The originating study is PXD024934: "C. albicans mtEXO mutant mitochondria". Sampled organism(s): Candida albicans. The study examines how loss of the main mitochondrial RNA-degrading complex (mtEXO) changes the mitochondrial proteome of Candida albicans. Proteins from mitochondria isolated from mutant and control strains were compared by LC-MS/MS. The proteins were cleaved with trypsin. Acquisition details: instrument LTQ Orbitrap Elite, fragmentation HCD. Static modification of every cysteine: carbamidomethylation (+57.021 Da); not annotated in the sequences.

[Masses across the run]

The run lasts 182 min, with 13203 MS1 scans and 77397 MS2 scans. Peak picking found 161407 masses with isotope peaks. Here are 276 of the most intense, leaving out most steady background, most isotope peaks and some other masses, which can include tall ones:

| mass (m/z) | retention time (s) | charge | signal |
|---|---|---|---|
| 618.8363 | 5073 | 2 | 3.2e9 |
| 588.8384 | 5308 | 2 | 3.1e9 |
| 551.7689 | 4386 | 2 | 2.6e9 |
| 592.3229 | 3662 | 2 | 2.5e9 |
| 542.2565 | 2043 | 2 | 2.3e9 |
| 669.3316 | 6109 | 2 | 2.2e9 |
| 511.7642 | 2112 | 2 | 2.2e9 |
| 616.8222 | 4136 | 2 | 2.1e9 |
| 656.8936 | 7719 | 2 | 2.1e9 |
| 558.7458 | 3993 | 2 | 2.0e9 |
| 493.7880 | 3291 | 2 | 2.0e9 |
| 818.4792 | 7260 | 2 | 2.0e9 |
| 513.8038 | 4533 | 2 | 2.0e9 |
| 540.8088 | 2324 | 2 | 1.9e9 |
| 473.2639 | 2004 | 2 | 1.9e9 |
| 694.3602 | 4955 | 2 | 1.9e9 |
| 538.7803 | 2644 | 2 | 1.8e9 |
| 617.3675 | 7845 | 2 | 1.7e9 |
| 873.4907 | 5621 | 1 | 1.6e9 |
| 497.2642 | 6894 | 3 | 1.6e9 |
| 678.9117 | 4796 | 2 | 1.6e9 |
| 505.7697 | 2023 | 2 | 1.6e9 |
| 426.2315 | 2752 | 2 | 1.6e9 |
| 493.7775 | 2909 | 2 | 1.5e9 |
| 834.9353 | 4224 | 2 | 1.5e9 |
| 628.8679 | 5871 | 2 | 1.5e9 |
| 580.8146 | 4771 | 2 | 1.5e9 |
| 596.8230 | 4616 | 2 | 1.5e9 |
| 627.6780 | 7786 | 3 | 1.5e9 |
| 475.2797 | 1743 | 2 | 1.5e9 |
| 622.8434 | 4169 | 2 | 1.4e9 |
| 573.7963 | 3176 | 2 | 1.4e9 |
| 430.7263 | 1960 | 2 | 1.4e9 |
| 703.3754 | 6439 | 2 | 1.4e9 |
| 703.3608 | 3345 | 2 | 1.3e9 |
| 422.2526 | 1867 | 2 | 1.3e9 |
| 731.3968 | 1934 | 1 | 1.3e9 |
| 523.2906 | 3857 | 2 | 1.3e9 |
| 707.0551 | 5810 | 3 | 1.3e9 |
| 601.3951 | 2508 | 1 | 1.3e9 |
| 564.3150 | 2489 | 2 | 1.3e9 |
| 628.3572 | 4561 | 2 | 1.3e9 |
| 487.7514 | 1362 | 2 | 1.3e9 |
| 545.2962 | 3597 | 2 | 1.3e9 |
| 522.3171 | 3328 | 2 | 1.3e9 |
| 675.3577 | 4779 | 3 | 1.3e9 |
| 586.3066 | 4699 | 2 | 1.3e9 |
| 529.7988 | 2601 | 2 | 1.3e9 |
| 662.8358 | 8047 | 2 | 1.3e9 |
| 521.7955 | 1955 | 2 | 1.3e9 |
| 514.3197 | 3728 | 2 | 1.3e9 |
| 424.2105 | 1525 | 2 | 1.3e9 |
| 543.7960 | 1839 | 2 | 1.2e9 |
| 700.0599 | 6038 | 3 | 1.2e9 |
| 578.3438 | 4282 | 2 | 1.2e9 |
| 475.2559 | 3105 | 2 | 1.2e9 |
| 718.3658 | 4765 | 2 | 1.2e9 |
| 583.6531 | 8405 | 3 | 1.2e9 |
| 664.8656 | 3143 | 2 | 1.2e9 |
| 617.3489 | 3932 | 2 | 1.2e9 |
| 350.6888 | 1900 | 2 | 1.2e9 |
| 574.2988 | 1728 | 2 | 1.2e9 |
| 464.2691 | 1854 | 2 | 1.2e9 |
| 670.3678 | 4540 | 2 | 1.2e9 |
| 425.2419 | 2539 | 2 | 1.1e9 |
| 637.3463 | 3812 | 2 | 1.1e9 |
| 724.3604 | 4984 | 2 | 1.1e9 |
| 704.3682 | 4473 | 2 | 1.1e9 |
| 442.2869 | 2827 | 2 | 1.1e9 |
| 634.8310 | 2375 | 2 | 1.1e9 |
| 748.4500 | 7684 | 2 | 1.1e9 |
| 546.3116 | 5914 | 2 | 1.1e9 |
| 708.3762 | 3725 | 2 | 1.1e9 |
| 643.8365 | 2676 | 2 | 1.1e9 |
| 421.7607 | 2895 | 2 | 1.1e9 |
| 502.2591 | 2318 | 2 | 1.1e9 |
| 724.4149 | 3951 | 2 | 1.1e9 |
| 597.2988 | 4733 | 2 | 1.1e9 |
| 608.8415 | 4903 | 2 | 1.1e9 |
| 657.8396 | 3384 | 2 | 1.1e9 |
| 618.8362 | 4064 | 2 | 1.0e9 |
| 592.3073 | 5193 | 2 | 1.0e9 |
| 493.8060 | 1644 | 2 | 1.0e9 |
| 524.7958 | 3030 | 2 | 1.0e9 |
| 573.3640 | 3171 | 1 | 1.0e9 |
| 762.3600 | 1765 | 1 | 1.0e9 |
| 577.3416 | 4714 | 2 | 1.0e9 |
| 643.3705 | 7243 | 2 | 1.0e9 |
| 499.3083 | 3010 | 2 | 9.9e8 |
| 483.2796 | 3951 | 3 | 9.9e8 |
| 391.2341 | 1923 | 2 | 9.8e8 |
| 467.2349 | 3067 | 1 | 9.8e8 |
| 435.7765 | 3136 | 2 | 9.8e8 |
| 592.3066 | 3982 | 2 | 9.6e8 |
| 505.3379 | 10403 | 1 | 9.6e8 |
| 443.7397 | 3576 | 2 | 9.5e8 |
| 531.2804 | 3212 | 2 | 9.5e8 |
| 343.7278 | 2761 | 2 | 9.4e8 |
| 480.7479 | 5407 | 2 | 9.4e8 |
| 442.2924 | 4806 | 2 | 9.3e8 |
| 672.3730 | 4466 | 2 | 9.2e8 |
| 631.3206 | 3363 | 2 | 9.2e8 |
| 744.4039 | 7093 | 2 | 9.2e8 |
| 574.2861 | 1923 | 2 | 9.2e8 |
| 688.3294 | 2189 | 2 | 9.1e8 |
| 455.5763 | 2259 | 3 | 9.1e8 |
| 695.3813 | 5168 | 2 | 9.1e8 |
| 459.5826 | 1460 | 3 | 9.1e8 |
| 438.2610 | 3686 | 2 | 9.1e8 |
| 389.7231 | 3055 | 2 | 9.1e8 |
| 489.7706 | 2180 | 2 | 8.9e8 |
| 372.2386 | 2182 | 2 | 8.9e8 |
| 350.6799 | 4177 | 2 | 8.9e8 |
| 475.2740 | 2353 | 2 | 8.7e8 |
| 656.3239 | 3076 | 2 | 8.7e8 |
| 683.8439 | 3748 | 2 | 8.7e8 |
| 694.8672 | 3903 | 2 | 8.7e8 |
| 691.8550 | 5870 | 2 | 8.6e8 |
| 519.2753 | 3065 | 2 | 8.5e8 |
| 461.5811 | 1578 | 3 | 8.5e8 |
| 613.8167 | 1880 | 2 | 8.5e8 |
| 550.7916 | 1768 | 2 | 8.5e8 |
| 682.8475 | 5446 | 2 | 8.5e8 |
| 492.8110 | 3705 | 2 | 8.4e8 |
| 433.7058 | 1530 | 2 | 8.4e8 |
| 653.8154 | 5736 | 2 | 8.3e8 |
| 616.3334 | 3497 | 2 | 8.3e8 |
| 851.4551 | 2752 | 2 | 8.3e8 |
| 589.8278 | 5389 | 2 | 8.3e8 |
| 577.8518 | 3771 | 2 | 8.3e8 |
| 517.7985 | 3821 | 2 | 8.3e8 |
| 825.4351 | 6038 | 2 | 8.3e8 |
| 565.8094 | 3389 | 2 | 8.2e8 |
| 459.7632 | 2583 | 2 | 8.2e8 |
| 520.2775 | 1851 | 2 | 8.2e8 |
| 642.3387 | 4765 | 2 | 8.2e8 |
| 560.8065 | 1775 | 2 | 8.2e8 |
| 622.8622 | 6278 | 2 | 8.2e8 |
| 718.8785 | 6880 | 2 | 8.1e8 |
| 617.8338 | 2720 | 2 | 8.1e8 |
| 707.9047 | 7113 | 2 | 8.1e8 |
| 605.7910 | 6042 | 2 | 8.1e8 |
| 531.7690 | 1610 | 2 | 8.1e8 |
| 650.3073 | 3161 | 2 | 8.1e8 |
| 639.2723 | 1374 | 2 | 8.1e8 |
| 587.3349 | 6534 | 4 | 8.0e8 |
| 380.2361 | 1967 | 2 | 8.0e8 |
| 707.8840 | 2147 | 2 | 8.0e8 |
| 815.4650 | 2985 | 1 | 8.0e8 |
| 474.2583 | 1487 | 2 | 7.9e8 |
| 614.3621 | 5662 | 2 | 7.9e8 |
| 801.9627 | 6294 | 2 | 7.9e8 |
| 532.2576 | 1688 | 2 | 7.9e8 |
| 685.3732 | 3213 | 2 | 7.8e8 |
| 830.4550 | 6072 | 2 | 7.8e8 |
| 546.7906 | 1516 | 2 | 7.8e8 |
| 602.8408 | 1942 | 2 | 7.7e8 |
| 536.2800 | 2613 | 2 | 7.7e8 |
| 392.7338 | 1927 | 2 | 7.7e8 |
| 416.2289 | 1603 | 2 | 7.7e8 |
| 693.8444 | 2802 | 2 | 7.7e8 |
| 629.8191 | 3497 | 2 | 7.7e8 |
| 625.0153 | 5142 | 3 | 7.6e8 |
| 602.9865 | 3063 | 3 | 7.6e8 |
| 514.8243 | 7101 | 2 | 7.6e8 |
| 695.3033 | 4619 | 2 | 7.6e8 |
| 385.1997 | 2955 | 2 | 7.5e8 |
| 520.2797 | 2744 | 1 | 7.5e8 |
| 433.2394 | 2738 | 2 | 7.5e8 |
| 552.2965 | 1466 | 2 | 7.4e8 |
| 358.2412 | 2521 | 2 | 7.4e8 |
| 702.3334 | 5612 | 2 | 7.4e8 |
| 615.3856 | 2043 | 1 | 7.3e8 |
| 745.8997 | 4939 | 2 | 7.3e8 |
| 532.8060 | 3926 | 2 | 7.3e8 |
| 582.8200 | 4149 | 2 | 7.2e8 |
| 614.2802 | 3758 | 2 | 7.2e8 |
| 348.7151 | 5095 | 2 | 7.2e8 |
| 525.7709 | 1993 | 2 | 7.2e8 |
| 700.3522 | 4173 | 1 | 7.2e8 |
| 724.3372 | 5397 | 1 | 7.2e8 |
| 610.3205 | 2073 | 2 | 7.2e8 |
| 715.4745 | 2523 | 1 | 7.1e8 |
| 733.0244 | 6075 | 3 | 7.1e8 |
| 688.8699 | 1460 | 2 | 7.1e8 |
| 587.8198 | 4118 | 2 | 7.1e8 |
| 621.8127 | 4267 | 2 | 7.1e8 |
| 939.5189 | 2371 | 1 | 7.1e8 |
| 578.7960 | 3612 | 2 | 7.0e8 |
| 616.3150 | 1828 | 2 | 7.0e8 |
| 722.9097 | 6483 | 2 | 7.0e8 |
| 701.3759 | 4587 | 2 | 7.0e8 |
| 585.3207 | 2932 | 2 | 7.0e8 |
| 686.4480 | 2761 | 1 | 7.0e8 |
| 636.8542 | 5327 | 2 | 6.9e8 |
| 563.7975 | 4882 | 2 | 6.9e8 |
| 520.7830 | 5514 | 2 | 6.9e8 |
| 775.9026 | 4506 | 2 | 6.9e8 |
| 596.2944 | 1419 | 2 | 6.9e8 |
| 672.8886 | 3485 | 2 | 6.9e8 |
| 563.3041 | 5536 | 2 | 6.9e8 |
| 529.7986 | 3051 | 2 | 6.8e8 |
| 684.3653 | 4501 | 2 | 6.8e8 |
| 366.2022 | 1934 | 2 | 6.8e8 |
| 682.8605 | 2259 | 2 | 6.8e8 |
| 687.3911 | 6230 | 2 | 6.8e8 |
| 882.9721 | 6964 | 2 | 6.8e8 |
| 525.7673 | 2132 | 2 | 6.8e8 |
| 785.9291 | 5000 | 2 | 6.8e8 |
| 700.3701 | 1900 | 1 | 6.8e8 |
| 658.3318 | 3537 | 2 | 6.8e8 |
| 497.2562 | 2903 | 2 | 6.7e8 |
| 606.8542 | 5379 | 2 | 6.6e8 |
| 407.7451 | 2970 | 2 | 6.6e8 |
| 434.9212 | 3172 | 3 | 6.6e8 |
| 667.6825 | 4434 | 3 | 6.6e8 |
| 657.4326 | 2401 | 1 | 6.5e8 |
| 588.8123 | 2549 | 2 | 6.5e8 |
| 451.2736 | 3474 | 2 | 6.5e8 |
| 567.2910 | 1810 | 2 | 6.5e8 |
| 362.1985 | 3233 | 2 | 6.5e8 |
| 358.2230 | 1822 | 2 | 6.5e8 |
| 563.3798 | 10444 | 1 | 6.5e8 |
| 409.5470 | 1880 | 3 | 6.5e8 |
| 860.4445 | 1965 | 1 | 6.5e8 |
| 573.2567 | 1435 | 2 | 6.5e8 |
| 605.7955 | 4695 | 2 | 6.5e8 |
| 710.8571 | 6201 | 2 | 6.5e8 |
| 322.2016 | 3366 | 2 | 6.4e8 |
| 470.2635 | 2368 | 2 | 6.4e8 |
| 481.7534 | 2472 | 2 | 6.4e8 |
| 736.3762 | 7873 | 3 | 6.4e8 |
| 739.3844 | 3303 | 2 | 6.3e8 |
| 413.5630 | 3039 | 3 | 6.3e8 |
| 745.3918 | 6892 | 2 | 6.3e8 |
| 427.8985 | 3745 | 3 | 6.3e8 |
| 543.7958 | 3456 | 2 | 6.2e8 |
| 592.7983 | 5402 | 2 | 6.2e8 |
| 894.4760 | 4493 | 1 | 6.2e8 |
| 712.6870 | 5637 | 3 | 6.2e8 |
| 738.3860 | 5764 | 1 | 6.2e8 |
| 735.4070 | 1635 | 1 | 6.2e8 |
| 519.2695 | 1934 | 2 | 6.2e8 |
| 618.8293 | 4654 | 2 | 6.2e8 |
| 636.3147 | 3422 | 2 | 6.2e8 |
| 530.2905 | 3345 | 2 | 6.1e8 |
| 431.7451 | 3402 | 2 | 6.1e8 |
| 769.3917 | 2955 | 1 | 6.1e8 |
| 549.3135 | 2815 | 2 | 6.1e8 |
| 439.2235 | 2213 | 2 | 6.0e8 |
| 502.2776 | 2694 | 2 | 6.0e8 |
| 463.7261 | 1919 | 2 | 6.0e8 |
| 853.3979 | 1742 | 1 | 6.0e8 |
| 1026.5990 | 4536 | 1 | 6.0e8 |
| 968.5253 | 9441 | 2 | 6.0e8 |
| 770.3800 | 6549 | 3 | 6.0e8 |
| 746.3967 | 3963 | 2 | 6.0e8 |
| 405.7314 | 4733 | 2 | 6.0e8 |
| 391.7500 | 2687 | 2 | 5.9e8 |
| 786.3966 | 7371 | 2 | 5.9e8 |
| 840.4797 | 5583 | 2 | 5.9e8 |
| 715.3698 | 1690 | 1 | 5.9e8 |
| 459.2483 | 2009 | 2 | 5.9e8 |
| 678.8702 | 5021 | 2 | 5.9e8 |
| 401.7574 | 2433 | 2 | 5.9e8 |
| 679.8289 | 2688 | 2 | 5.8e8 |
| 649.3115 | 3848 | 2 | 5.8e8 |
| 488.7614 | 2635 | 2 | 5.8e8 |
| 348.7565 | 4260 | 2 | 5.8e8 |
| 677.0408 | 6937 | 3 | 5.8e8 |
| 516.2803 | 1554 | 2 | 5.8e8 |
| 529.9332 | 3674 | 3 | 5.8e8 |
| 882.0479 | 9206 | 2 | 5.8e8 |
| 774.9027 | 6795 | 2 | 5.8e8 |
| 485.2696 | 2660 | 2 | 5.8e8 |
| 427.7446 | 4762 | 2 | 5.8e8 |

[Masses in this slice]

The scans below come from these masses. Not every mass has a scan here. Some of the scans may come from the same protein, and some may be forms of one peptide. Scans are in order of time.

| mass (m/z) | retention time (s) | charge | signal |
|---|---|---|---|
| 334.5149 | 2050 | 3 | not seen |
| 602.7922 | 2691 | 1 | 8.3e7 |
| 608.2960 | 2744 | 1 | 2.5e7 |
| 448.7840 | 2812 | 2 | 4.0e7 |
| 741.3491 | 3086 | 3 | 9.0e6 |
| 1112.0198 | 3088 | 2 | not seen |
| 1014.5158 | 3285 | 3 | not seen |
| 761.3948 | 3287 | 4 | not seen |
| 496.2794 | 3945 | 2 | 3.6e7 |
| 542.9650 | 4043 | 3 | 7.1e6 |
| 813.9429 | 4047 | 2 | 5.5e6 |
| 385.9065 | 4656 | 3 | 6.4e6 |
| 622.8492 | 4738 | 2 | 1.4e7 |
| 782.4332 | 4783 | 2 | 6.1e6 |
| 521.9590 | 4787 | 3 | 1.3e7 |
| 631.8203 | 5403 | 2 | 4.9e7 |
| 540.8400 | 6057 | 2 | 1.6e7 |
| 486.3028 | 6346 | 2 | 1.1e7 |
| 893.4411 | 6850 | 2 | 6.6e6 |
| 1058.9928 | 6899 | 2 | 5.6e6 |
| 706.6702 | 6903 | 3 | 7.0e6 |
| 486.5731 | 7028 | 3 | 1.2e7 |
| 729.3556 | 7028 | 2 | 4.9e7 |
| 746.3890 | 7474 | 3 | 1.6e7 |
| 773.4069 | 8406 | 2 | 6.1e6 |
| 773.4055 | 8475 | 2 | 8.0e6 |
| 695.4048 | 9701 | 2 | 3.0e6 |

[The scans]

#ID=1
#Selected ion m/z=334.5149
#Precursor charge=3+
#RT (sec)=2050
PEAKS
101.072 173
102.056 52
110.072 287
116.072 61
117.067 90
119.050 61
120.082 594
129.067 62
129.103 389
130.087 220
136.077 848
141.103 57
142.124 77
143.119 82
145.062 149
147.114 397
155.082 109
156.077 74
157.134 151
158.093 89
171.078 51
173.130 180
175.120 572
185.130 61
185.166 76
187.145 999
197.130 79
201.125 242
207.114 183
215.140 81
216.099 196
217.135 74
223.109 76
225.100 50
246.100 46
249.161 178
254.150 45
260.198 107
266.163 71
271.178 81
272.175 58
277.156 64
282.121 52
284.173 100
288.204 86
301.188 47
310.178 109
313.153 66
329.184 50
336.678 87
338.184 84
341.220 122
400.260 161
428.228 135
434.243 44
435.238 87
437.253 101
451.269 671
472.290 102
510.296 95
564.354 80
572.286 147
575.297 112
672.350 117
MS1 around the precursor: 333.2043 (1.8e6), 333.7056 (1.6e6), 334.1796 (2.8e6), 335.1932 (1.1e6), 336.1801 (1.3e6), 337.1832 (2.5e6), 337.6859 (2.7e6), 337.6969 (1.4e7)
Fragment annotation:
- immonium H, 110.072
- a2+, 117.067
- immonium F, 120.082
- y1-H2O+, 129.103
- y1-NH3+, 130.087
- b2+, 145.062
- y1+, 147.114
- b3+, 216.099
- y2-H2O+, 266.163
- internal-GSH, 282.121
- y2+, 284.173
- a4+, 301.188
- b4+, 329.184
- y6++, 336.678
- y4+, 428.228
- y5+, 575.297
- y6+, 672.350
Best match: SGALPFGSHK selected as M+1
P(correct): 0.99
Source protein: Uncharacterized protein (CAALFM_C205220CA, A0A1D8PHC5)

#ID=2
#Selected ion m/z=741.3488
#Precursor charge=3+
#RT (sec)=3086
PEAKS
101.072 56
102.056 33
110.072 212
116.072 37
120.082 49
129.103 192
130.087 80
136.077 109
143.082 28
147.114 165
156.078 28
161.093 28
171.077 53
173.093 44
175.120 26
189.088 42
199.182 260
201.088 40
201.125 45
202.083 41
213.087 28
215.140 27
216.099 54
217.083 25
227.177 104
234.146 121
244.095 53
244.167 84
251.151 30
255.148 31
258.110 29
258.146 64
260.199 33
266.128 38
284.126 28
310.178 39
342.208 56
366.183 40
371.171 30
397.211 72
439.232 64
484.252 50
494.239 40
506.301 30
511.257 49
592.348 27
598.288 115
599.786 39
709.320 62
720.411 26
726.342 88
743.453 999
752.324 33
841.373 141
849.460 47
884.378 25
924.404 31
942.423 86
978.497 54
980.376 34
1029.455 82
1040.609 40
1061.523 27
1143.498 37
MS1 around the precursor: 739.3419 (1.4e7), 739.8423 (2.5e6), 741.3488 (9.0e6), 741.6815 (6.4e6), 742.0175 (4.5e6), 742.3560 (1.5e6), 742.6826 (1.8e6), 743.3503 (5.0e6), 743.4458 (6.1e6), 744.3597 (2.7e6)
Fragment annotation:
- immonium Q, 101.072
- immonium E, 102.056
- immonium H, 110.072
- y1-H2O+, 129.103
- y1-NH3+, 130.087
- immonium Y, 136.077
- y1+, 147.114
- internal-ST-CO, 161.093
- internal-ST-H2O, 171.077
- internal-ST, 189.088
- a2+, 199.182
- internal-NS, 202.083
- internal-TN, 216.099
- internal-TD, 217.083
- b2+, 227.177
- y2+, 234.146
- internal-DQ, 244.095
- internal-IH, 251.151
- internal-QE, 258.110
- internal-HQ, 266.128
- b3+, 342.208
- internal-DIH, 366.183
- y3+, 397.211
- internal-DIHQ, 494.239
- y4+, 511.257
- b5+, 592.348
- y5+, 598.288
- y6-NH3+, 709.320
- b6+, 720.411
- y6+, 726.342
- y7+, 841.373
- b7+, 849.460
- y15++, 884.378
- y8-H2O+, 924.404
- y8+, 942.423
- b8+, 978.497
- y9+, 1029.455
- b9-H2O+, 1061.523
- y10+, 1143.498
Best match: ILDIHQEETNSTDQSNYSK
P(correct): 0.99
Source protein: Uncharacterized protein (CAALFM_C205220CA, A0A1D8PHC5)

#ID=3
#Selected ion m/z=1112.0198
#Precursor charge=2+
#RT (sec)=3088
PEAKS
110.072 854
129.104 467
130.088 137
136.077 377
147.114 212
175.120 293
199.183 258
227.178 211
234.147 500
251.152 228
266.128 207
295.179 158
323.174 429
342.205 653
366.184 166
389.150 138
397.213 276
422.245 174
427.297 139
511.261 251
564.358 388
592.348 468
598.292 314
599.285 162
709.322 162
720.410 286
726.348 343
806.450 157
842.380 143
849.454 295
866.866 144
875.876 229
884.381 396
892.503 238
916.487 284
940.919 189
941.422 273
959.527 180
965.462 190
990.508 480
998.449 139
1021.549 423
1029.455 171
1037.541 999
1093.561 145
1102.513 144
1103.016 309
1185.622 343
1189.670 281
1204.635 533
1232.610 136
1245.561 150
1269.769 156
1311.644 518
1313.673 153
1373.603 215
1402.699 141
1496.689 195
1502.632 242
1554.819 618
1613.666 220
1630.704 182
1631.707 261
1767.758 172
Fragment annotation:
- immonium H, 110.072
- y1-H2O+, 129.104
- y1-NH3+, 130.088
- immonium Y, 136.077
- y1+, 147.114
- a2+, 199.183
- b2+, 227.178
- y2+, 234.147
- internal-IH, 251.152
- internal-HQ, 266.128
- b3+, 342.205
- internal-DIH, 366.184
- y3+, 397.213
- y4+, 511.261
- a5+, 564.358
- b5+, 592.348
- y5+, 598.292
- y6-NH3+, 709.322
- b6+, 720.410
- y6+, 726.348
- b7+, 849.454
- y15-NH3++, 875.876
- y15++, 884.381
- y16++, 940.919
- y16++ iso1, 941.422
- y17++, 998.449
- y9+, 1029.455
- prec-H2O++, 1102.513
- prec-NH3++, 1103.016
- y12+, 1373.603
- b13+, 1496.689
- y13+, 1502.632
- y14-NH3+, 1613.666
- y14+, 1630.704
- y14+ iso1, 1631.707
- y15+, 1767.758
Best match: ILDIHQEETNSTDQSNYSK selected as M+1
P(correct): 0.99
Source protein: Uncharacterized protein (CAALFM_C205220CA, A0A1D8PHC5)

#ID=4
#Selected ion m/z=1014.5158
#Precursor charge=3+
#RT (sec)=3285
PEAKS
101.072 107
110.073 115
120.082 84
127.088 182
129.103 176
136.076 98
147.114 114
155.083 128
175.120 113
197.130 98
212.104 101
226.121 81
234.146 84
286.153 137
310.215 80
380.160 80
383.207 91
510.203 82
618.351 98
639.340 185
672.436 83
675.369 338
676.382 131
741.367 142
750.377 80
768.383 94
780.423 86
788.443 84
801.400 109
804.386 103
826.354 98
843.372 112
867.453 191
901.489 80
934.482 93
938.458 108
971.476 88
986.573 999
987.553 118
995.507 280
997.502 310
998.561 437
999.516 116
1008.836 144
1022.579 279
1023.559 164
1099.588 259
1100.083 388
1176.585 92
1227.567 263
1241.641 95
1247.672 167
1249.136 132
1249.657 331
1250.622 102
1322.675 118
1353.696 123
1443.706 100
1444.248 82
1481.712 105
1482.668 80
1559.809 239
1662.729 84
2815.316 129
Fragment annotation:
- immonium Q, 101.072
- immonium H, 110.073
- immonium F, 120.082
- a2+, 127.088
- y1-H2O+, 129.103
- y1+, 147.114
- b2+, 155.083
- y2+, 234.146
- b4-NH3+, 380.160
- y6+, 618.351
- internal-PPHHGI, 639.340
- y7+, 675.369
- b14++, 741.367
- y15++, 780.423
- y8+, 788.443
- b8-NH3+, 826.354
- b8+, 843.372
- y10+, 1022.579
- y21++, 1099.588
- y21++ iso1, 1100.083
- y12+, 1247.672
- y24++, 1249.136
- y25++, 1322.675
- y27++, 1443.706
- b14+, 1481.712
- y15+, 1559.809
Best match: GPNQFGNQPPHHGIPSQPQPHIGPISSSK selected as M+1
P(correct): 0.90
Source protein: Erv29p (ERV29, Q5AMR7)

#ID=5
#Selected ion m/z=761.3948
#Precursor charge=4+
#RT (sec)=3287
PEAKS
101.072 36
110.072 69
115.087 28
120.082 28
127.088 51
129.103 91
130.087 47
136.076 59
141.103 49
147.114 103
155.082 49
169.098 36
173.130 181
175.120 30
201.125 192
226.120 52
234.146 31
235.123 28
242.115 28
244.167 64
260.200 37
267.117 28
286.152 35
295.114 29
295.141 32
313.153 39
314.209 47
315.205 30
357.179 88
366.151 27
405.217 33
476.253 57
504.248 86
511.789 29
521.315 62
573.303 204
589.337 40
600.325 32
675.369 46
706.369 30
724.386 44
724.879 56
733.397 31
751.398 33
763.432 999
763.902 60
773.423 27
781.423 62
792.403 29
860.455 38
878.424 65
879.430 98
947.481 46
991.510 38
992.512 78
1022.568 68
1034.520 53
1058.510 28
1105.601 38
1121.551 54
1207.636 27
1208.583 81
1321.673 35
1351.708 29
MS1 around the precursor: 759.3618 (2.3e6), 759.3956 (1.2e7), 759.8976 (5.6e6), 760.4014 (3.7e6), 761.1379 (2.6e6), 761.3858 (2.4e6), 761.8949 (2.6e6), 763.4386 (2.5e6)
Fragment annotation:
- immonium Q, 101.072
- immonium H, 110.072
- immonium F, 120.082
- a2+, 127.088
- y1-H2O+, 129.103
- y1-NH3+, 130.087
- y1+, 147.114
- b2+, 155.082
- y2+, 234.146
- y10++, 511.789
- y7+, 675.369
- y21+++, 733.397
- y10+, 1022.568
- b20++, 1058.510
Best match: GPNQFGNQPPHHGIPSQPQPHIGPISSSK selected as M+2
P(correct): 0.75
Source protein: Erv29p (ERV29, Q5AMR7), if the peptide is right

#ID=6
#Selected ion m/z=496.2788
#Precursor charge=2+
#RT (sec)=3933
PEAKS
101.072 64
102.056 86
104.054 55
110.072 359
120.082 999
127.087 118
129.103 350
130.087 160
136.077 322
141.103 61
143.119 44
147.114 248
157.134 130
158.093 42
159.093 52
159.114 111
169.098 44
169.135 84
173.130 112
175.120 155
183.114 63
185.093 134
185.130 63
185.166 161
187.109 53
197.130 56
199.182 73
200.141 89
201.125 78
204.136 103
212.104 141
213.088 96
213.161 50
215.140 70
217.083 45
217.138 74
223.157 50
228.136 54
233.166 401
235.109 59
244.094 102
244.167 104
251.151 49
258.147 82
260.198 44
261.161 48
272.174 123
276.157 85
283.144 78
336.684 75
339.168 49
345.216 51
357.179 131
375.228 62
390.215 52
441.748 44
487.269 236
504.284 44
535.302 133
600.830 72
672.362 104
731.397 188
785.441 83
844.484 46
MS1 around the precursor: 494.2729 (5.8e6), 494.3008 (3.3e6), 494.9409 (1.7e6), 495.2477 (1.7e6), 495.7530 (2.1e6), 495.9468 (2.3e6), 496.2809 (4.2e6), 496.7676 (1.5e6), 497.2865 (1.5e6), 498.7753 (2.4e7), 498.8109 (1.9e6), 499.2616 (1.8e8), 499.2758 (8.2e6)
Fragment annotation:
- immonium E, 102.056
- immonium F, 120.082
- y1-H2O+, 129.103
- y1-NH3+, 130.087
- y1+, 147.114
- a2+, 233.166
- y2-H2O+, 258.147
- b2+, 261.161
- y2+, 276.157
- internal-IEN-H2O, 339.168
- internal-IEN, 357.179
- y3+, 375.228
- prec-H2O++, 487.269
- y6+, 731.397
- y7+, 844.484
Best match: FIENLVEK
P(correct): 0.98
Source protein: Uncharacterized protein (CAALFM_C205220CA, A0A1D8PHC5)

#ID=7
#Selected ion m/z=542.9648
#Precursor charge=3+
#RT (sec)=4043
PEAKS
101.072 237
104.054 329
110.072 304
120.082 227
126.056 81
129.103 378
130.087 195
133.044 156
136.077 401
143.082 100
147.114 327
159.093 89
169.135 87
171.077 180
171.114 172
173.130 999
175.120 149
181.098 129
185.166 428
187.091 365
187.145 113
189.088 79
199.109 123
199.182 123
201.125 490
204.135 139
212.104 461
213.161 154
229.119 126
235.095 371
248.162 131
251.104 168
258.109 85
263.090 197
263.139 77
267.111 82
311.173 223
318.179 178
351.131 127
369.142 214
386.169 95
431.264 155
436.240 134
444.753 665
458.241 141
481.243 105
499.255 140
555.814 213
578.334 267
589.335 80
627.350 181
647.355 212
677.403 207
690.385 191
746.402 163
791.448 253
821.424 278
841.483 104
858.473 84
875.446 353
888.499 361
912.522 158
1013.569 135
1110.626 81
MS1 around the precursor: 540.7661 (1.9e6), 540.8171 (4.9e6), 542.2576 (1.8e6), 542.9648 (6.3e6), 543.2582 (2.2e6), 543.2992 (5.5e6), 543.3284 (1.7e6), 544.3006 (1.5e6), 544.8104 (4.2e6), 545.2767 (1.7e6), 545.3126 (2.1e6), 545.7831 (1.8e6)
Fragment annotation:
- a1+, 101.072
- immonium H, 110.072
- y1-H2O+, 129.103
- y1-NH3+, 130.087
- y1+, 147.114
- y2+, 248.162
- b4-H2O+, 386.169
- b5-H2O+, 499.255
- y10++, 555.814
- y5+, 627.350
- y7+, 841.483
- y8+, 912.522
- y9+, 1013.569
- y10+, 1110.626
Best match: QSSTLPTATIHELTK
P(correct): 0.99
Source protein: Uncharacterized protein (CAALFM_C205220CA, A0A1D8PHC5)

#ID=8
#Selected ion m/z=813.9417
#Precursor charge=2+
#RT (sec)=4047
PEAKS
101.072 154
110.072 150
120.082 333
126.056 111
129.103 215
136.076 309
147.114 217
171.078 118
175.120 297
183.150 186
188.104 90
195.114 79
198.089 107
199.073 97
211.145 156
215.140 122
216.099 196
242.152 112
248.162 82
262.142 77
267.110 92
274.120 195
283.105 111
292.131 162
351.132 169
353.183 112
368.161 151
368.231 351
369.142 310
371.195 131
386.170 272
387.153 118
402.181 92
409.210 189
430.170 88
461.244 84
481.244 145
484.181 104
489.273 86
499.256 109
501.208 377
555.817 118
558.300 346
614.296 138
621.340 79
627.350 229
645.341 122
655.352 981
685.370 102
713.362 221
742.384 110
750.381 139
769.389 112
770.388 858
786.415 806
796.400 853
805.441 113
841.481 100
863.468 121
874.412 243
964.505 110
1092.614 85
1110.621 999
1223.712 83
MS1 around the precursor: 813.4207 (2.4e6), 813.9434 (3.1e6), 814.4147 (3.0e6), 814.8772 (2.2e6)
The same neutral mass as scan 7, at another charge and at about the same time. Recurring here: scan 7's y1+, y2+, y5+, y7+, y10+ and y10++.
Fragment annotation:
- a1+, 101.072
- immonium H, 110.072
- y1-H2O+, 129.103
- y1+, 147.114
- a2+, 188.104
- b2-H2O+, 198.089
- b2-NH3+, 199.073
- b2+, 216.099
- y2+, 248.162
- internal-PTAT, 371.195
- b4-H2O+, 386.170
- b4-NH3+, 387.153
- internal-TIHE, 481.244
- b5-H2O+, 499.256
- y10++, 555.817
- internal-PTATIH, 621.340
- y5+, 627.350
- y7+, 841.481
- y10-H2O+, 1092.614
- y10+, 1110.621
- y11+, 1223.712
Best match: QSSTLPTATIHELTK
P(correct): 0.99
Source protein: Uncharacterized protein (CAALFM_C205220CA, A0A1D8PHC5)

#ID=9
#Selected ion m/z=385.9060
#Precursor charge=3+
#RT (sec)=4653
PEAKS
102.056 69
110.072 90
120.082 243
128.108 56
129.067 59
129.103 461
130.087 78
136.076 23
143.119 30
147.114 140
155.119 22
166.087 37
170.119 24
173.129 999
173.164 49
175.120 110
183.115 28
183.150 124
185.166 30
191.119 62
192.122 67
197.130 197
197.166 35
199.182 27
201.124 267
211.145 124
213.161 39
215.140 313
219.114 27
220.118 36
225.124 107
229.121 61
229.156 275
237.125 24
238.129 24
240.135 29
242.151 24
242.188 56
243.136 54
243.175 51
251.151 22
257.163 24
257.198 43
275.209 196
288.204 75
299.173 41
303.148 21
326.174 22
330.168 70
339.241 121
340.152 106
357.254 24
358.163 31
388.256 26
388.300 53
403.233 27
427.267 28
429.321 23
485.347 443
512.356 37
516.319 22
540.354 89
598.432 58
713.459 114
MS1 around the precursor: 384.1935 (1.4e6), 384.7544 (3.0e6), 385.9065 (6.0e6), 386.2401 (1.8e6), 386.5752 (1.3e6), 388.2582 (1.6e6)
Fragment annotation:
- immonium E, 102.056
- y1-H2O+, 129.103
- y1-NH3+, 130.087
- y1+, 147.114
- a2+, 173.129
- b2-H2O+, 183.115
- b2+, 201.124
- y4++, 243.175
- y2-H2O+, 257.198
- y2+, 275.209
- internal-DIP, 326.174
- b3+, 330.168
- internal-PLK, 339.241
- internal-EID-H2O, 340.152
- internal-EID, 358.163
- y4+, 485.347
- y5+, 598.432
- y6+, 713.459
Best match: SLEIDIPLKK
P(correct): 0.99
Source protein: Uncharacterized protein (CAALFM_C205220CA, A0A1D8PHC5)

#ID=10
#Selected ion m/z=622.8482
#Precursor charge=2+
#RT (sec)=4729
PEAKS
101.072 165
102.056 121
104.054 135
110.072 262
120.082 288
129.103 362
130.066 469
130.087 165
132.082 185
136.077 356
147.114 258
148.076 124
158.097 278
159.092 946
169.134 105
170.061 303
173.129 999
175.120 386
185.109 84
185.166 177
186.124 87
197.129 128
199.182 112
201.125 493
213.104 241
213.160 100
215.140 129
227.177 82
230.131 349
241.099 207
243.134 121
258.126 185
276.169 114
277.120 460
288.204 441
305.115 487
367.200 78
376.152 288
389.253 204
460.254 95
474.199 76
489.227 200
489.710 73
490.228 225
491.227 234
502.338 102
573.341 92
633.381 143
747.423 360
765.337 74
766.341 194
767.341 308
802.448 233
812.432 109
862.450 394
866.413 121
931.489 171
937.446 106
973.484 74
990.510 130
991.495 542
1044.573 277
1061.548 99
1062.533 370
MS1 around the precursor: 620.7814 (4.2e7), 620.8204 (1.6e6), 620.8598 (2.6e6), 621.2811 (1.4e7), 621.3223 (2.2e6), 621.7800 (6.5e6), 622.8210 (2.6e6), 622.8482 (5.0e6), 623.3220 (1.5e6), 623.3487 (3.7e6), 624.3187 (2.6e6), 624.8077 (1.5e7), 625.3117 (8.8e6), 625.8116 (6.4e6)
Fragment annotation:
- immonium Q, 101.072
- immonium E, 102.056
- a2+, 173.129
- y1+, 175.120
- b2+, 201.125
- y2+, 288.204
- y4+, 460.254
- y5+, 573.341
- y7+, 802.448
- y8+, 931.489
- y9+, 1044.573
Best match: TVLETQLGDIR
P(correct): 0.99
Source protein: Uncharacterized protein (CAALFM_C205220CA, A0A1D8PHC5)

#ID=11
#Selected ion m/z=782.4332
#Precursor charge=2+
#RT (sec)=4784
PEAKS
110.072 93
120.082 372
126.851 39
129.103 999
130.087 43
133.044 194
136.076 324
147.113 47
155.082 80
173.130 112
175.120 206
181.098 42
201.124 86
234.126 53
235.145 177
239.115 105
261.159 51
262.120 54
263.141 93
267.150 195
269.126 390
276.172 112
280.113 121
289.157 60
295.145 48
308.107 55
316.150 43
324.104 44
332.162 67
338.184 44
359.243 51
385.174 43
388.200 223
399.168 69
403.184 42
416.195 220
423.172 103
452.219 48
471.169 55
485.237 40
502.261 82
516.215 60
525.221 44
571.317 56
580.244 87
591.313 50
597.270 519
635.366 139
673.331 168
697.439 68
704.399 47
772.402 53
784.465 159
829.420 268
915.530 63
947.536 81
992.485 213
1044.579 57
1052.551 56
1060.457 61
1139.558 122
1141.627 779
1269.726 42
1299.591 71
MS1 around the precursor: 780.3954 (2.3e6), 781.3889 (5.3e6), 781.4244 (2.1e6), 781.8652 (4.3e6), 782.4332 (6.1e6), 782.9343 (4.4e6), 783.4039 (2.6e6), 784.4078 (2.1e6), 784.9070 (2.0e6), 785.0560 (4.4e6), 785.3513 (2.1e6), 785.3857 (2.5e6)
Fragment annotation:
- immonium F, 120.082
- y1+, 175.120
- a2+, 267.150
- b2+, 295.145
- y3+, 359.243
- y10++, 571.317
- y11++, 635.366
- y8+, 915.530
- y9+, 1044.579
- y10+, 1141.627
- y11+, 1269.726
Best match: FFKPETNEIVAIR
P(correct): 0.99
Source protein: Uncharacterized protein (CAALFM_C205220CA, A0A1D8PHC5)
Further peaks fit a co-eluting peptide: VYCFYGVGNPTER/2 at m/z 781.36, with b2+ 263.141, b3+ 423.172, y6+ 673.331, y7+ 772.402, y8+ 829.420, y9+ 992.485, b9+ 1060.457, y10+ 1139.558, y11+ 1299.591

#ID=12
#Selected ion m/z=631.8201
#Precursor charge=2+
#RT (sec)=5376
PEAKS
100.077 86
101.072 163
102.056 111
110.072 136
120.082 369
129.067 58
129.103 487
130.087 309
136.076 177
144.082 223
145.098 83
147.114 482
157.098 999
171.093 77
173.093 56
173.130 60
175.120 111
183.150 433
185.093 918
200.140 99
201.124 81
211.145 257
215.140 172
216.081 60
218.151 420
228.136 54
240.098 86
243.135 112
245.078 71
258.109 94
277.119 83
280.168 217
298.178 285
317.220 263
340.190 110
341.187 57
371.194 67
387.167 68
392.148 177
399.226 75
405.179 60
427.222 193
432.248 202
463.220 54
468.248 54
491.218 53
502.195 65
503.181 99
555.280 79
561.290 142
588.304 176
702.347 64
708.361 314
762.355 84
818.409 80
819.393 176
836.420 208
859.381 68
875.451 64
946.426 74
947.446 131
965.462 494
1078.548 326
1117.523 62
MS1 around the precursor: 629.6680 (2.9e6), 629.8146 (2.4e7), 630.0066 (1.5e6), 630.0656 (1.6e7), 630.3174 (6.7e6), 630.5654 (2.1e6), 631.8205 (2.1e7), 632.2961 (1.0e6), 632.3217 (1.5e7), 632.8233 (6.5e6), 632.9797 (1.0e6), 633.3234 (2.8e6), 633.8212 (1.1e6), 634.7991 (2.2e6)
Fragment annotation:
- immonium Q, 101.072
- immonium E, 102.056
- immonium F, 120.082
- y1-H2O+, 129.103
- y1-NH3+, 130.087
- y1+, 147.114
- a2+, 157.098
- internal-PL-CO, 183.150
- b2+, 185.093
- y2-H2O+, 200.140
- y2-NH3+, 201.124
- internal-PL, 211.145
- internal-LE-CO, 215.140
- y2+, 218.151
- internal-EQ-H2O, 240.098
- internal-LE, 243.135
- internal-ED, 245.078
- internal-EQ, 258.109
- internal-FE, 277.119
- b3-H2O+, 280.168
- b3+, 298.178
- y3+, 317.220
- internal-PLE, 340.190
- internal-LEQ, 371.194
- internal-EQF-H2O, 387.167
- internal-FED, 392.148
- a4+, 399.226
- internal-EQF, 405.179
- b4+, 427.222
- y4+, 432.248
- internal-PLEQ, 468.248
- internal-FEDV, 491.218
- b5+, 555.280
- y5+, 561.290
- y10++, 588.304
- b6+, 702.347
- y6+, 708.361
- y7-H2O+, 818.409
- y7-NH3+, 819.393
- y7+, 836.420
- b8+, 946.426
- y8-H2O+, 947.446
- y8+, 965.462
- y9+, 1078.548
Best match: SPLEQFEDVAK
P(correct): 0.99
Source protein: Erv29p (ERV29, Q5AMR7)

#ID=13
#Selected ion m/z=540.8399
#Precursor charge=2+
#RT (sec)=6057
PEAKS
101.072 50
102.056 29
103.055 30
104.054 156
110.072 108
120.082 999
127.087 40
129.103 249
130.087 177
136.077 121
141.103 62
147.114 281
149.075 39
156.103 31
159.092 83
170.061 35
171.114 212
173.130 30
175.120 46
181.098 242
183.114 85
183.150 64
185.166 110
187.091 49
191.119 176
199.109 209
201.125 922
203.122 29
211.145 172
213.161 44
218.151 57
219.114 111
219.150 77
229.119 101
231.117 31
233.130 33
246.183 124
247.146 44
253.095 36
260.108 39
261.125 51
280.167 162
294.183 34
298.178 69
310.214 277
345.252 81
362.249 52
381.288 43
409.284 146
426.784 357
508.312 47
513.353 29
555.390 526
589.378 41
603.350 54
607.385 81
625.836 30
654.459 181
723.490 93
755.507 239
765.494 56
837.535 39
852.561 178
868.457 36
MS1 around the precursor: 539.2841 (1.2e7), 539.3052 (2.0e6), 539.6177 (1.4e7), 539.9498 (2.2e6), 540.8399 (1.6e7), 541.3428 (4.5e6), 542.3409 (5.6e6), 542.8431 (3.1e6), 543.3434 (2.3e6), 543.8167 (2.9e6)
Fragment annotation:
- y1-H2O+, 129.103
- y1-NH3+, 130.087
- y1+, 147.114
- a2+, 201.125
- b2+, 229.119
- y2+, 246.183
- a3+, 298.178
- internal-VPL, 310.214
- y3+, 345.252
- internal-VPLV, 409.284
- y8++, 426.784
- y5+, 555.390
- internal-PTVPLV, 607.385
- y6+, 654.459
- y7+, 755.507
- y8+, 852.561
Best match: DLPTVPLVVK
P(correct): 0.99
Source protein: Uncharacterized protein (CAALFM_C205220CA, A0A1D8PHC5)

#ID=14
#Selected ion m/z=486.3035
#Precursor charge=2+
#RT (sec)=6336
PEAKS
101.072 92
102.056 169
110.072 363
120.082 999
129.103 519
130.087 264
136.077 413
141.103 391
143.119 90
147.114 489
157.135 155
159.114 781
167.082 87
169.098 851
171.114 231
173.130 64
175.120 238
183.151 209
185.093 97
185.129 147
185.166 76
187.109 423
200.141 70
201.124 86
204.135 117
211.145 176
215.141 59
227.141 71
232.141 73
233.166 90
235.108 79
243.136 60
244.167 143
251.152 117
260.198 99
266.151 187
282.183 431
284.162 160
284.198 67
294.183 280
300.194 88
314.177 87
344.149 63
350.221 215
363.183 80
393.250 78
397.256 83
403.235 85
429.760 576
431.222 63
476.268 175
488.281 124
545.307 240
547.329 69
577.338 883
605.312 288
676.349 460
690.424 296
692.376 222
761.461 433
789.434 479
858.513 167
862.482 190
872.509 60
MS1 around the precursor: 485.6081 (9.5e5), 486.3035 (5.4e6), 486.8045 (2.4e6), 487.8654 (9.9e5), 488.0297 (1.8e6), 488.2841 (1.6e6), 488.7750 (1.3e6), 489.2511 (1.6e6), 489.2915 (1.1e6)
Fragment annotation:
- immonium F, 120.082
- y1-H2O+, 129.103
- y1-NH3+, 130.087
- y1+, 147.114
- a2+, 183.151
- b2+, 211.145
- internal-PSV-H2O, 266.151
- b3+, 282.183
- internal-PSV, 284.162
- y2+, 294.183
- y3+, 393.250
- y8++, 429.760
- y5+, 577.338
- y6+, 690.424
- y7+, 761.461
- y8+, 858.513
Best match: LPALPSVFK
P(correct): 0.99
Source protein: Uncharacterized protein (CAALFM_C205220CA, A0A1D8PHC5)

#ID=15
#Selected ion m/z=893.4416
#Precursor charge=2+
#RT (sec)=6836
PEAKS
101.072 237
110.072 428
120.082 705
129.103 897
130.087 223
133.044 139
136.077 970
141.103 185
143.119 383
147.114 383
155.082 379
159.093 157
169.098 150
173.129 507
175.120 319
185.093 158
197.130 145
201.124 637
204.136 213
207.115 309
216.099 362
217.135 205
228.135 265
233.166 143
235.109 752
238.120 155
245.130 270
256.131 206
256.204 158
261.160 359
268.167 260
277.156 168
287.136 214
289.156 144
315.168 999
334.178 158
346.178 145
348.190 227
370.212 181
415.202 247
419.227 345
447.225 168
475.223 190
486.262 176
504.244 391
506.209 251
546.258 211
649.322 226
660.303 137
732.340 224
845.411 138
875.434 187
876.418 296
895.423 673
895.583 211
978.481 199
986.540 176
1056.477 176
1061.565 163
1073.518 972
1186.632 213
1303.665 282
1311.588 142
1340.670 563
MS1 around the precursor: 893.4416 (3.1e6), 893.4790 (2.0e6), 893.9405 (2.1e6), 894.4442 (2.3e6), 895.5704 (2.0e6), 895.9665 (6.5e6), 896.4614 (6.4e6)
Fragment annotation:
- immonium Q, 101.072
- y1-H2O+, 129.103
- y1-NH3+, 130.087
- y1+, 147.114
- a2+, 173.129
- b2+, 201.124
- y2+, 261.160
- internal-PGL, 268.167
- b3+, 315.168
- y4+, 504.244
- y6+, 732.340
- y7+, 845.411
- y9-NH3+, 1056.477
- y9+, 1073.518
- y12+, 1340.670
Best match: SLNMPGLPMLNNQDNK
P(correct): 0.99
Source protein: Erv29p (ERV29, Q5AMR7)

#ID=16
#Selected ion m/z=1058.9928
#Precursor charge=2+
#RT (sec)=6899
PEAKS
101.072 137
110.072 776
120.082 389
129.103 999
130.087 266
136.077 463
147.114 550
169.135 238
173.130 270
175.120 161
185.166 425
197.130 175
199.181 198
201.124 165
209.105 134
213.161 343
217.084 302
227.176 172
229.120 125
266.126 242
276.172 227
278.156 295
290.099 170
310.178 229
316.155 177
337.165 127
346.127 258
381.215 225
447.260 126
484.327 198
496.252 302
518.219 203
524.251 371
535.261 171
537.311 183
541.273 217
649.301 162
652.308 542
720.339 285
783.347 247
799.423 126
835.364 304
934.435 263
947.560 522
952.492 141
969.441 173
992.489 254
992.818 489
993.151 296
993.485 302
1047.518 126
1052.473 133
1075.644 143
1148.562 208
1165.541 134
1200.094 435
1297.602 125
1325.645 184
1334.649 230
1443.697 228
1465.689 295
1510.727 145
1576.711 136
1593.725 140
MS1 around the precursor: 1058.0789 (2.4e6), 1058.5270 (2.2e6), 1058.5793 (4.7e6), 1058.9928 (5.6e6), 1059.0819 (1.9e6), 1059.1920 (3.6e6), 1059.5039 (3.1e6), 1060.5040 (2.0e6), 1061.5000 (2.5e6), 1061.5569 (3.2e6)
Fragment annotation:
- immonium Q, 101.072
- immonium H, 110.072
- y1-H2O+, 129.103
- y1-NH3+, 130.087
- y1+, 147.114
- b2+, 217.084
- y2+, 278.156
- b3+, 316.155
- internal-AHQ, 337.165
- a5+, 496.252
- b5+, 524.251
- y4+, 535.261
- y5+, 649.301
- b6+, 652.308
- y6+, 720.339
- b7+, 783.347
- y7+, 835.364
- y8+, 934.435
- b8+, 969.441
- y9+, 1047.518
- b9-H2O+, 1052.473
- y10+, 1148.562
- b10-H2O+, 1165.541
- y11+, 1334.649
- y12+, 1465.689
- y13-NH3+, 1576.711
- y13+, 1593.725
Best match: TDVAHQMWTIVDANQEMK
P(correct): 0.90
Source protein: Uncharacterized protein (CAALFM_C205220CA, A0A1D8PHC5)

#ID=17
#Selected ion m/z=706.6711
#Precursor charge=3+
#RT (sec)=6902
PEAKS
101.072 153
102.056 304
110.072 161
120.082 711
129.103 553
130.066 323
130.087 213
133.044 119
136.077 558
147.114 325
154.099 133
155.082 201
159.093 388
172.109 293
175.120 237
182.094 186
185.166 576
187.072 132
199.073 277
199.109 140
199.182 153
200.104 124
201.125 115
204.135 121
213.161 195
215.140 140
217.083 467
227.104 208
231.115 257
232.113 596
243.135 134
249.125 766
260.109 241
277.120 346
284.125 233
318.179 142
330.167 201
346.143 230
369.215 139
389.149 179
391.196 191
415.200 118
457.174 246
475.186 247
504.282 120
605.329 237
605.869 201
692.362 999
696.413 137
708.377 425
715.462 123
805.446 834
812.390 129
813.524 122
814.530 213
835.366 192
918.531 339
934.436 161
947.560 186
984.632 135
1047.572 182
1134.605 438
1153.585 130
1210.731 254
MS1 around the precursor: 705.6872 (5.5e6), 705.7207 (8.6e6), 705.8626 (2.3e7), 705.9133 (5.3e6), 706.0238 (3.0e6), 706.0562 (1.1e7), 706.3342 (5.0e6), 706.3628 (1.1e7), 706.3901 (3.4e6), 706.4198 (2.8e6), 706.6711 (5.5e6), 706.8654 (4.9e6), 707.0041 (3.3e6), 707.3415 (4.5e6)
Fragment annotation:
- immonium Q, 101.072
- immonium E, 102.056
- immonium H, 110.072
- y1-H2O+, 129.103
- y1-NH3+, 130.087
- y1+, 147.114
- immonium W, 159.093
- b2-H2O+, 199.073
- b2+, 217.083
- y7+, 835.366
- y8+, 934.436
Best match: TDVAHQMWTIVDANQEMK selected as M+1
P(correct): 0.60
Source protein: Uncharacterized protein (CAALFM_C205220CA, A0A1D8PHC5), if the peptide is right

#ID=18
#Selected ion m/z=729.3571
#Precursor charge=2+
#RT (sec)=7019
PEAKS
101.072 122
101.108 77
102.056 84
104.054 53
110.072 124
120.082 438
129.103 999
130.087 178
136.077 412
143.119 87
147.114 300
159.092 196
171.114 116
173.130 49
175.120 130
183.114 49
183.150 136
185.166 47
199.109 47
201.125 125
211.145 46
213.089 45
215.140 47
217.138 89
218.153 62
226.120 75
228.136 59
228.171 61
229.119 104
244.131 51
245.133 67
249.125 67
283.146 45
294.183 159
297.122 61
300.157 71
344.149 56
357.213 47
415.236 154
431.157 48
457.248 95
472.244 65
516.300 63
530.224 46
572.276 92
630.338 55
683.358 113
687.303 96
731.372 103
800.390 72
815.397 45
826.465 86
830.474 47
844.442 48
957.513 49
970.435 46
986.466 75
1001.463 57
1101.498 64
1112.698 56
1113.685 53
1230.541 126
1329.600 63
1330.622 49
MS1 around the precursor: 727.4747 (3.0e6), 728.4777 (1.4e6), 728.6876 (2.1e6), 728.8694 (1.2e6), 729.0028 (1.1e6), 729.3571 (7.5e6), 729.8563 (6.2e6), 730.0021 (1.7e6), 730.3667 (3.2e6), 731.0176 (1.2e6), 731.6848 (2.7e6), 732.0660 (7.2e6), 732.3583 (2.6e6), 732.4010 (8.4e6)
Fragment annotation:
- a1+, 101.108
- immonium E, 102.056
- immonium F, 120.082
- y1-H2O+, 129.103
- y1-NH3+, 130.087
- immonium Y, 136.077
- y1+, 147.114
- immonium W, 159.092
- internal-VE-CO, 201.125
- b2-NH3+, 211.145
- b2+, 228.171
- internal-VE, 229.119
- y2+, 294.183
- internal-VED, 344.149
- b3+, 357.213
- internal-EDW, 431.157
- y3+, 457.248
- b4+, 472.244
- internal-VEDW, 530.224
- y4+, 572.276
- y5+, 687.303
- y6+, 800.390
- y7+, 986.466
- b8+, 1001.463
- y8+, 1101.498
- y9+, 1230.541
- y10+, 1329.600
Best match: KVEDWIDDYFK
P(correct): 0.99
Source protein: Erv29p (ERV29, Q5AMR7)

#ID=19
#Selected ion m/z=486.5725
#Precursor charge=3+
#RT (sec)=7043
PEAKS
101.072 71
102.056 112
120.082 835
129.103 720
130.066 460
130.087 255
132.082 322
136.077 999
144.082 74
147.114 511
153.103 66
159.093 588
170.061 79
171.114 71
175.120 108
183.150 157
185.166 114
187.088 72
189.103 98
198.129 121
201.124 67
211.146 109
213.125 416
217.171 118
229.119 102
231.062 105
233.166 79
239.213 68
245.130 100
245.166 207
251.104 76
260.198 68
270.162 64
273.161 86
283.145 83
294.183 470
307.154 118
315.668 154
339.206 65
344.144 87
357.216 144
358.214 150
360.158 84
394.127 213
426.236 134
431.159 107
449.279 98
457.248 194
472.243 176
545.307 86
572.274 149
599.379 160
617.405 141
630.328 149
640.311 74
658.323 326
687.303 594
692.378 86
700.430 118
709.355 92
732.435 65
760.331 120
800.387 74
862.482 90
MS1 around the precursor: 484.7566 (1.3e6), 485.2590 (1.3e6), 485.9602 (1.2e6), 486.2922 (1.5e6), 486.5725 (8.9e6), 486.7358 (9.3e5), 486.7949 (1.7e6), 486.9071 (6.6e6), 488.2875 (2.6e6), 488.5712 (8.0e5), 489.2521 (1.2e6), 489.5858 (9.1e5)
Same neutral mass as scan 18, at another charge and at about the same time. Shared peaks include scan 18's b3+, b4+, y1+, y2+, y3+, y4+, y5+ and y6+.
Fragment annotation:
- immonium E, 102.056
- immonium F, 120.082
- y1-H2O+, 129.103
- y1-NH3+, 130.087
- immonium Y, 136.077
- y1+, 147.114
- immonium W, 159.093
- internal-VE-CO, 201.124
- b2-NH3+, 211.146
- internal-VE, 229.119
- internal-DD, 231.062
- y2+, 294.183
- b3-H2O+, 339.206
- internal-VED, 344.144
- b3+, 357.216
- internal-DDY, 394.127
- internal-EDW, 431.159
- y3+, 457.248
- b4+, 472.243
- y4+, 572.274
- a5+, 630.328
- b5-H2O+, 640.311
- b5+, 658.323
- y5+, 687.303
- y6+, 800.387
Best match: KVEDWIDDYFK
P(correct): 0.99
Source protein: Erv29p (ERV29, Q5AMR7)

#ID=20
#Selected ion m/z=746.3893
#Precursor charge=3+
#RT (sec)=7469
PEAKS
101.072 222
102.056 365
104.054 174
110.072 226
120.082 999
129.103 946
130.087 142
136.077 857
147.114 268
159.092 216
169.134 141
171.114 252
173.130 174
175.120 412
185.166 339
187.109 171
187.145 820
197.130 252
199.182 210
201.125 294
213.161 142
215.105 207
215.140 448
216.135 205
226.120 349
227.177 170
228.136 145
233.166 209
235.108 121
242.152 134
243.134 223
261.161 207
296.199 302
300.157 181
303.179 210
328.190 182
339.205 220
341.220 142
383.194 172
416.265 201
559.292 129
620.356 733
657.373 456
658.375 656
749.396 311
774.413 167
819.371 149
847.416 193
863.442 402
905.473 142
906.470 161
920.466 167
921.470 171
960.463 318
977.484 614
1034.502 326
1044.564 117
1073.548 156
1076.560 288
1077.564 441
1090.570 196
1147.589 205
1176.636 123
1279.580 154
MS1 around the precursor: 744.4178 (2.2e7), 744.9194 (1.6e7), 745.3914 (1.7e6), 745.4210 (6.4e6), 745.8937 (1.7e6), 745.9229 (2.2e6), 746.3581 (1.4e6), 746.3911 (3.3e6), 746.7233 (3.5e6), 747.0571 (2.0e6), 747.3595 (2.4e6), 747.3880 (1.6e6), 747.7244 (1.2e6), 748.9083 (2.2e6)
Fragment annotation:
- immonium Q, 101.072
- immonium E, 102.056
- immonium M, 104.054
- immonium F, 120.082
- immonium Y, 136.077
- y1+, 175.120
- b2+, 216.135
- y2+, 303.179
- internal-PQL, 339.205
- internal-LLN, 341.220
- y3+, 416.265
- internal-PQLGY, 559.292
- y5+, 620.356
- y6+, 749.396
- b7+, 774.413
- y7+, 863.442
- y8-NH3+, 960.463
- y8+, 977.484
- b9+, 1034.502
- y9-NH3+, 1073.548
- y9+, 1090.570
- b10+, 1147.589
Best match: SKPQLGYMELLNNEGFLQR
P(correct): 0.99
Source protein: Uncharacterized protein (CAALFM_C205220CA, A0A1D8PHC5)

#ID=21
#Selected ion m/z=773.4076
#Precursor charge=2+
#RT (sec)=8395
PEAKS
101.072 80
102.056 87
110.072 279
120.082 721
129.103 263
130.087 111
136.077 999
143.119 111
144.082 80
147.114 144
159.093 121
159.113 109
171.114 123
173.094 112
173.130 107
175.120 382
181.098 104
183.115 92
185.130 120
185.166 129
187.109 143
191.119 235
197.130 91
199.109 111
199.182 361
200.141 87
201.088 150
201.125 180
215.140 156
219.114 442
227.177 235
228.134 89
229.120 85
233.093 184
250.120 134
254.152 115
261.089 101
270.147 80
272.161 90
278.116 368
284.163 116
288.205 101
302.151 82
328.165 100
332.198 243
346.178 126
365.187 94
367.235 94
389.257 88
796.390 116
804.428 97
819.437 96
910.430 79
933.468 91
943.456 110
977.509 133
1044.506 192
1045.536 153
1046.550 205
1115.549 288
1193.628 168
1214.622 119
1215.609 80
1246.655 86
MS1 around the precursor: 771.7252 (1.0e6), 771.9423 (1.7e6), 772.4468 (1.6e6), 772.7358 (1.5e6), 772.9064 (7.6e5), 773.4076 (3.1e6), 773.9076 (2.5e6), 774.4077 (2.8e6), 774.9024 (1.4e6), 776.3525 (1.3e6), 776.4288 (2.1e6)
Fragment annotation:
- immonium E, 102.056
- immonium F, 120.082
- immonium Y, 136.077
- y1+, 175.120
- a2+, 191.119
- b2+, 219.114
- internal-VAT-H2O, 254.152
- internal-VAT, 272.161
- y2+, 288.205
- b3+, 332.198
- y3+, 389.257
- y6+, 796.390
- y7+, 943.456
- y8+, 1044.506
- y9+, 1115.549
- y10+, 1214.622
Best match: AFLVATFYEDTLR
P(correct): 0.99
Source protein: Erv29p (ERV29, Q5AMR7)

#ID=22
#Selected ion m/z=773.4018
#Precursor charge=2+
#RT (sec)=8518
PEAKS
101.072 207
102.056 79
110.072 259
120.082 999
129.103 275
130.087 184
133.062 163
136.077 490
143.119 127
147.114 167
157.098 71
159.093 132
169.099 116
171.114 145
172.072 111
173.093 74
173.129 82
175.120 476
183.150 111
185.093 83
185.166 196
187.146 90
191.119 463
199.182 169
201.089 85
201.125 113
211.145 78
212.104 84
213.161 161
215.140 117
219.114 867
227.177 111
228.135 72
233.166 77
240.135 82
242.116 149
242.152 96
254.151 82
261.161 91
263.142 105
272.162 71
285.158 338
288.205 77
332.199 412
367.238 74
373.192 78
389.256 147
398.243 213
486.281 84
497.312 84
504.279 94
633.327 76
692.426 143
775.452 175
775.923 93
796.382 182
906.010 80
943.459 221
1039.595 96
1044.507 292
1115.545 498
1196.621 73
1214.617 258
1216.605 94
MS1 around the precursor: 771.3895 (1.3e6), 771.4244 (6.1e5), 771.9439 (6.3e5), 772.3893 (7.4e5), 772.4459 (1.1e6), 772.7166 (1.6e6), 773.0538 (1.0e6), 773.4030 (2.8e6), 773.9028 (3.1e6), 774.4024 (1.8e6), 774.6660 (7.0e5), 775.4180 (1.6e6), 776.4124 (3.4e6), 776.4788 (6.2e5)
Same precursor as scan 21, but 2 min later. Recurring here: that scan's y1+, y2+, y3+, y6+, y7+, y8+, y9+ and y10+.
Fragment annotation:
- immonium E, 102.056
- immonium F, 120.082
- immonium Y, 136.077
- internal-VA-CO, 143.119
- internal-VA, 171.114
- internal-AT, 173.093
- y1+, 175.120
- internal-LV-CO, 185.166
- internal-TL-CO, 187.146
- a2+, 191.119
- internal-LV, 213.161
- internal-TL, 215.140
- b2+, 219.114
- internal-FL-CO, 233.166
- internal-VAT-H2O, 254.151
- internal-FL, 261.161
- internal-VAT, 272.162
- y2+, 288.205
- b3+, 332.199
- y3+, 389.256
- y4+, 504.279
- y5+, 633.327
- y6+, 796.382
- y7+, 943.459
- y8+, 1044.507
- y9+, 1115.545
- y10+, 1214.617
Best match: AFLVATFYEDTLR
P(correct): 0.99
Source protein: Erv29p (ERV29, Q5AMR7)

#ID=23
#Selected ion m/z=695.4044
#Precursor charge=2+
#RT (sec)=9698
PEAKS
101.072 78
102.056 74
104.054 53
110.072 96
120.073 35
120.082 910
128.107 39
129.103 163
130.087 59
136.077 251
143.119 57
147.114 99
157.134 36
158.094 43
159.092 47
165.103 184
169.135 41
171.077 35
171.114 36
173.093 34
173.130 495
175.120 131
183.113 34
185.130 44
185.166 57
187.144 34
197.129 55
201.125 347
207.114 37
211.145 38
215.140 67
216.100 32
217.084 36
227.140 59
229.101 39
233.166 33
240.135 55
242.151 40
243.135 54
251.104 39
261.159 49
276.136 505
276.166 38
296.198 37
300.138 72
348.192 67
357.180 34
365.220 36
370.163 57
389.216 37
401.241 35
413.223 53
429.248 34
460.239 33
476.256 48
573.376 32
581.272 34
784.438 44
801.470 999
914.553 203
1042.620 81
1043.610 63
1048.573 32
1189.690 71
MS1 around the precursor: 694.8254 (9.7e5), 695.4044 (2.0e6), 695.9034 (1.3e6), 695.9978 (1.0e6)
Fragment annotation:
- immonium Q, 101.072
- immonium M, 104.054
- immonium F, 120.082
- internal-AI-CO, 157.134
- y1-NH3+, 158.094
- a2+, 173.130
- y1+, 175.120
- b2-H2O+, 183.113
- internal-AI, 185.130
- internal-LT-CO, 187.144
- internal-LT-H2O, 197.129
- b2+, 201.125
- internal-LP, 211.145
- internal-LT, 215.140
- internal-PM, 229.101
- internal-IF-CO, 233.166
- internal-QL, 242.151
- internal-IF, 261.159
- internal-FQ, 276.136
- y2+, 276.166
- internal-PMA, 300.138
- b3+, 348.192
- y7++, 401.241
- internal-LPMA, 413.223
- b4+, 476.256
- y5+, 573.376
- y7-NH3+, 784.438
- y7+, 801.470
- y8+, 914.553
- y9+, 1042.620
- y10+, 1189.690
Best match: SIFQLPMAILTR
P(correct): 0.99
Source protein: Uncharacterized protein (CAALFM_C205220CA, A0A1D8PHC5)

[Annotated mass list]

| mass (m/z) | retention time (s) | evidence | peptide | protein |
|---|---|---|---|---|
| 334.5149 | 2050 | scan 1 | SGALPFGSHK selected as M+1 | Uncharacterized protein (A0A1D8PHC5) |
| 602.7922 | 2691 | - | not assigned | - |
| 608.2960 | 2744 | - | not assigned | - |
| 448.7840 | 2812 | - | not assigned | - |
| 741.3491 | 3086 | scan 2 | ILDIHQEETNSTDQSNYSK | Uncharacterized protein (A0A1D8PHC5) |
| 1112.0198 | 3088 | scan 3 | ILDIHQEETNSTDQSNYSK selected as M+1 | Uncharacterized protein (A0A1D8PHC5) |
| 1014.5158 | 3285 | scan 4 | GPNQFGNQPPHHGIPSQPQPHIGPISSSK selected as M+1 | ERV29 |
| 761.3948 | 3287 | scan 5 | GPNQFGNQPPHHGIPSQPQPHIGPISSSK selected as M+2 (uncertain) | ERV29, if the peptide is right |
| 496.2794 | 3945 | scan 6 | FIENLVEK | Uncharacterized protein (A0A1D8PHC5) |
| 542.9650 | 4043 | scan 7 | QSSTLPTATIHELTK | Uncharacterized protein (A0A1D8PHC5) |
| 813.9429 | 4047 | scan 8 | QSSTLPTATIHELTK | Uncharacterized protein (A0A1D8PHC5) |
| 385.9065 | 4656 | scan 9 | SLEIDIPLKK | Uncharacterized protein (A0A1D8PHC5) |
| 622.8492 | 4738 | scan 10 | TVLETQLGDIR | Uncharacterized protein (A0A1D8PHC5) |
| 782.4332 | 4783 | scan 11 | FFKPETNEIVAIR | Uncharacterized protein (A0A1D8PHC5) |
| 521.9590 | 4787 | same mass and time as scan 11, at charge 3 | FFKPETNEIVAIR | Uncharacterized protein (A0A1D8PHC5) |
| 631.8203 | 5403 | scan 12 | SPLEQFEDVAK | ERV29 |
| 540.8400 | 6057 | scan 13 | DLPTVPLVVK | Uncharacterized protein (A0A1D8PHC5) |
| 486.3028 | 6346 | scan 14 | LPALPSVFK | Uncharacterized protein (A0A1D8PHC5) |
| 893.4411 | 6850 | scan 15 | SLNMPGLPMLNNQDNK | ERV29 |
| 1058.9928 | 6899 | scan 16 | TDVAHQMWTIVDANQEMK | Uncharacterized protein (A0A1D8PHC5) |
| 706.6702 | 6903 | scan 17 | TDVAHQMWTIVDANQEMK selected as M+1 (uncertain) | Uncharacterized protein (A0A1D8PHC5), if the peptide is right |
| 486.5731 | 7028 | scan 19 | KVEDWIDDYFK | ERV29 |
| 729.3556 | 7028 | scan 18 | KVEDWIDDYFK | ERV29 |
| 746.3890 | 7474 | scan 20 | SKPQLGYMELLNNEGFLQR | Uncharacterized protein (A0A1D8PHC5) |
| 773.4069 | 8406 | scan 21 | AFLVATFYEDTLR | ERV29 |
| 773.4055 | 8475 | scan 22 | AFLVATFYEDTLR | ERV29 |
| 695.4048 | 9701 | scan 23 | SIFQLPMAILTR | Uncharacterized protein (A0A1D8PHC5) |

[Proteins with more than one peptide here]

- Scans 1, 2, 3, 6, 7, 8, 9, 10, 11, 13, 14, 16, 20 and 23: 12 peptides of Uncharacterized protein (CAALFM_C205220CA, A0A1D8PHC5). These scans cover residues 12-26, 35-43, 91-102, 142-151, 185-216, 310-319, 522-550, 567-584 and 704-722 of its 1032 residues. Scan 17 may belong here too.
- Scans 4, 12, 15, 18, 19, 21 and 22: 5 peptides of Erv29p (ERV29, Q5AMR7). These scans cover residues 5-55, 67-79 and 177-192 of its 308 residues. Scan 5 may belong here too.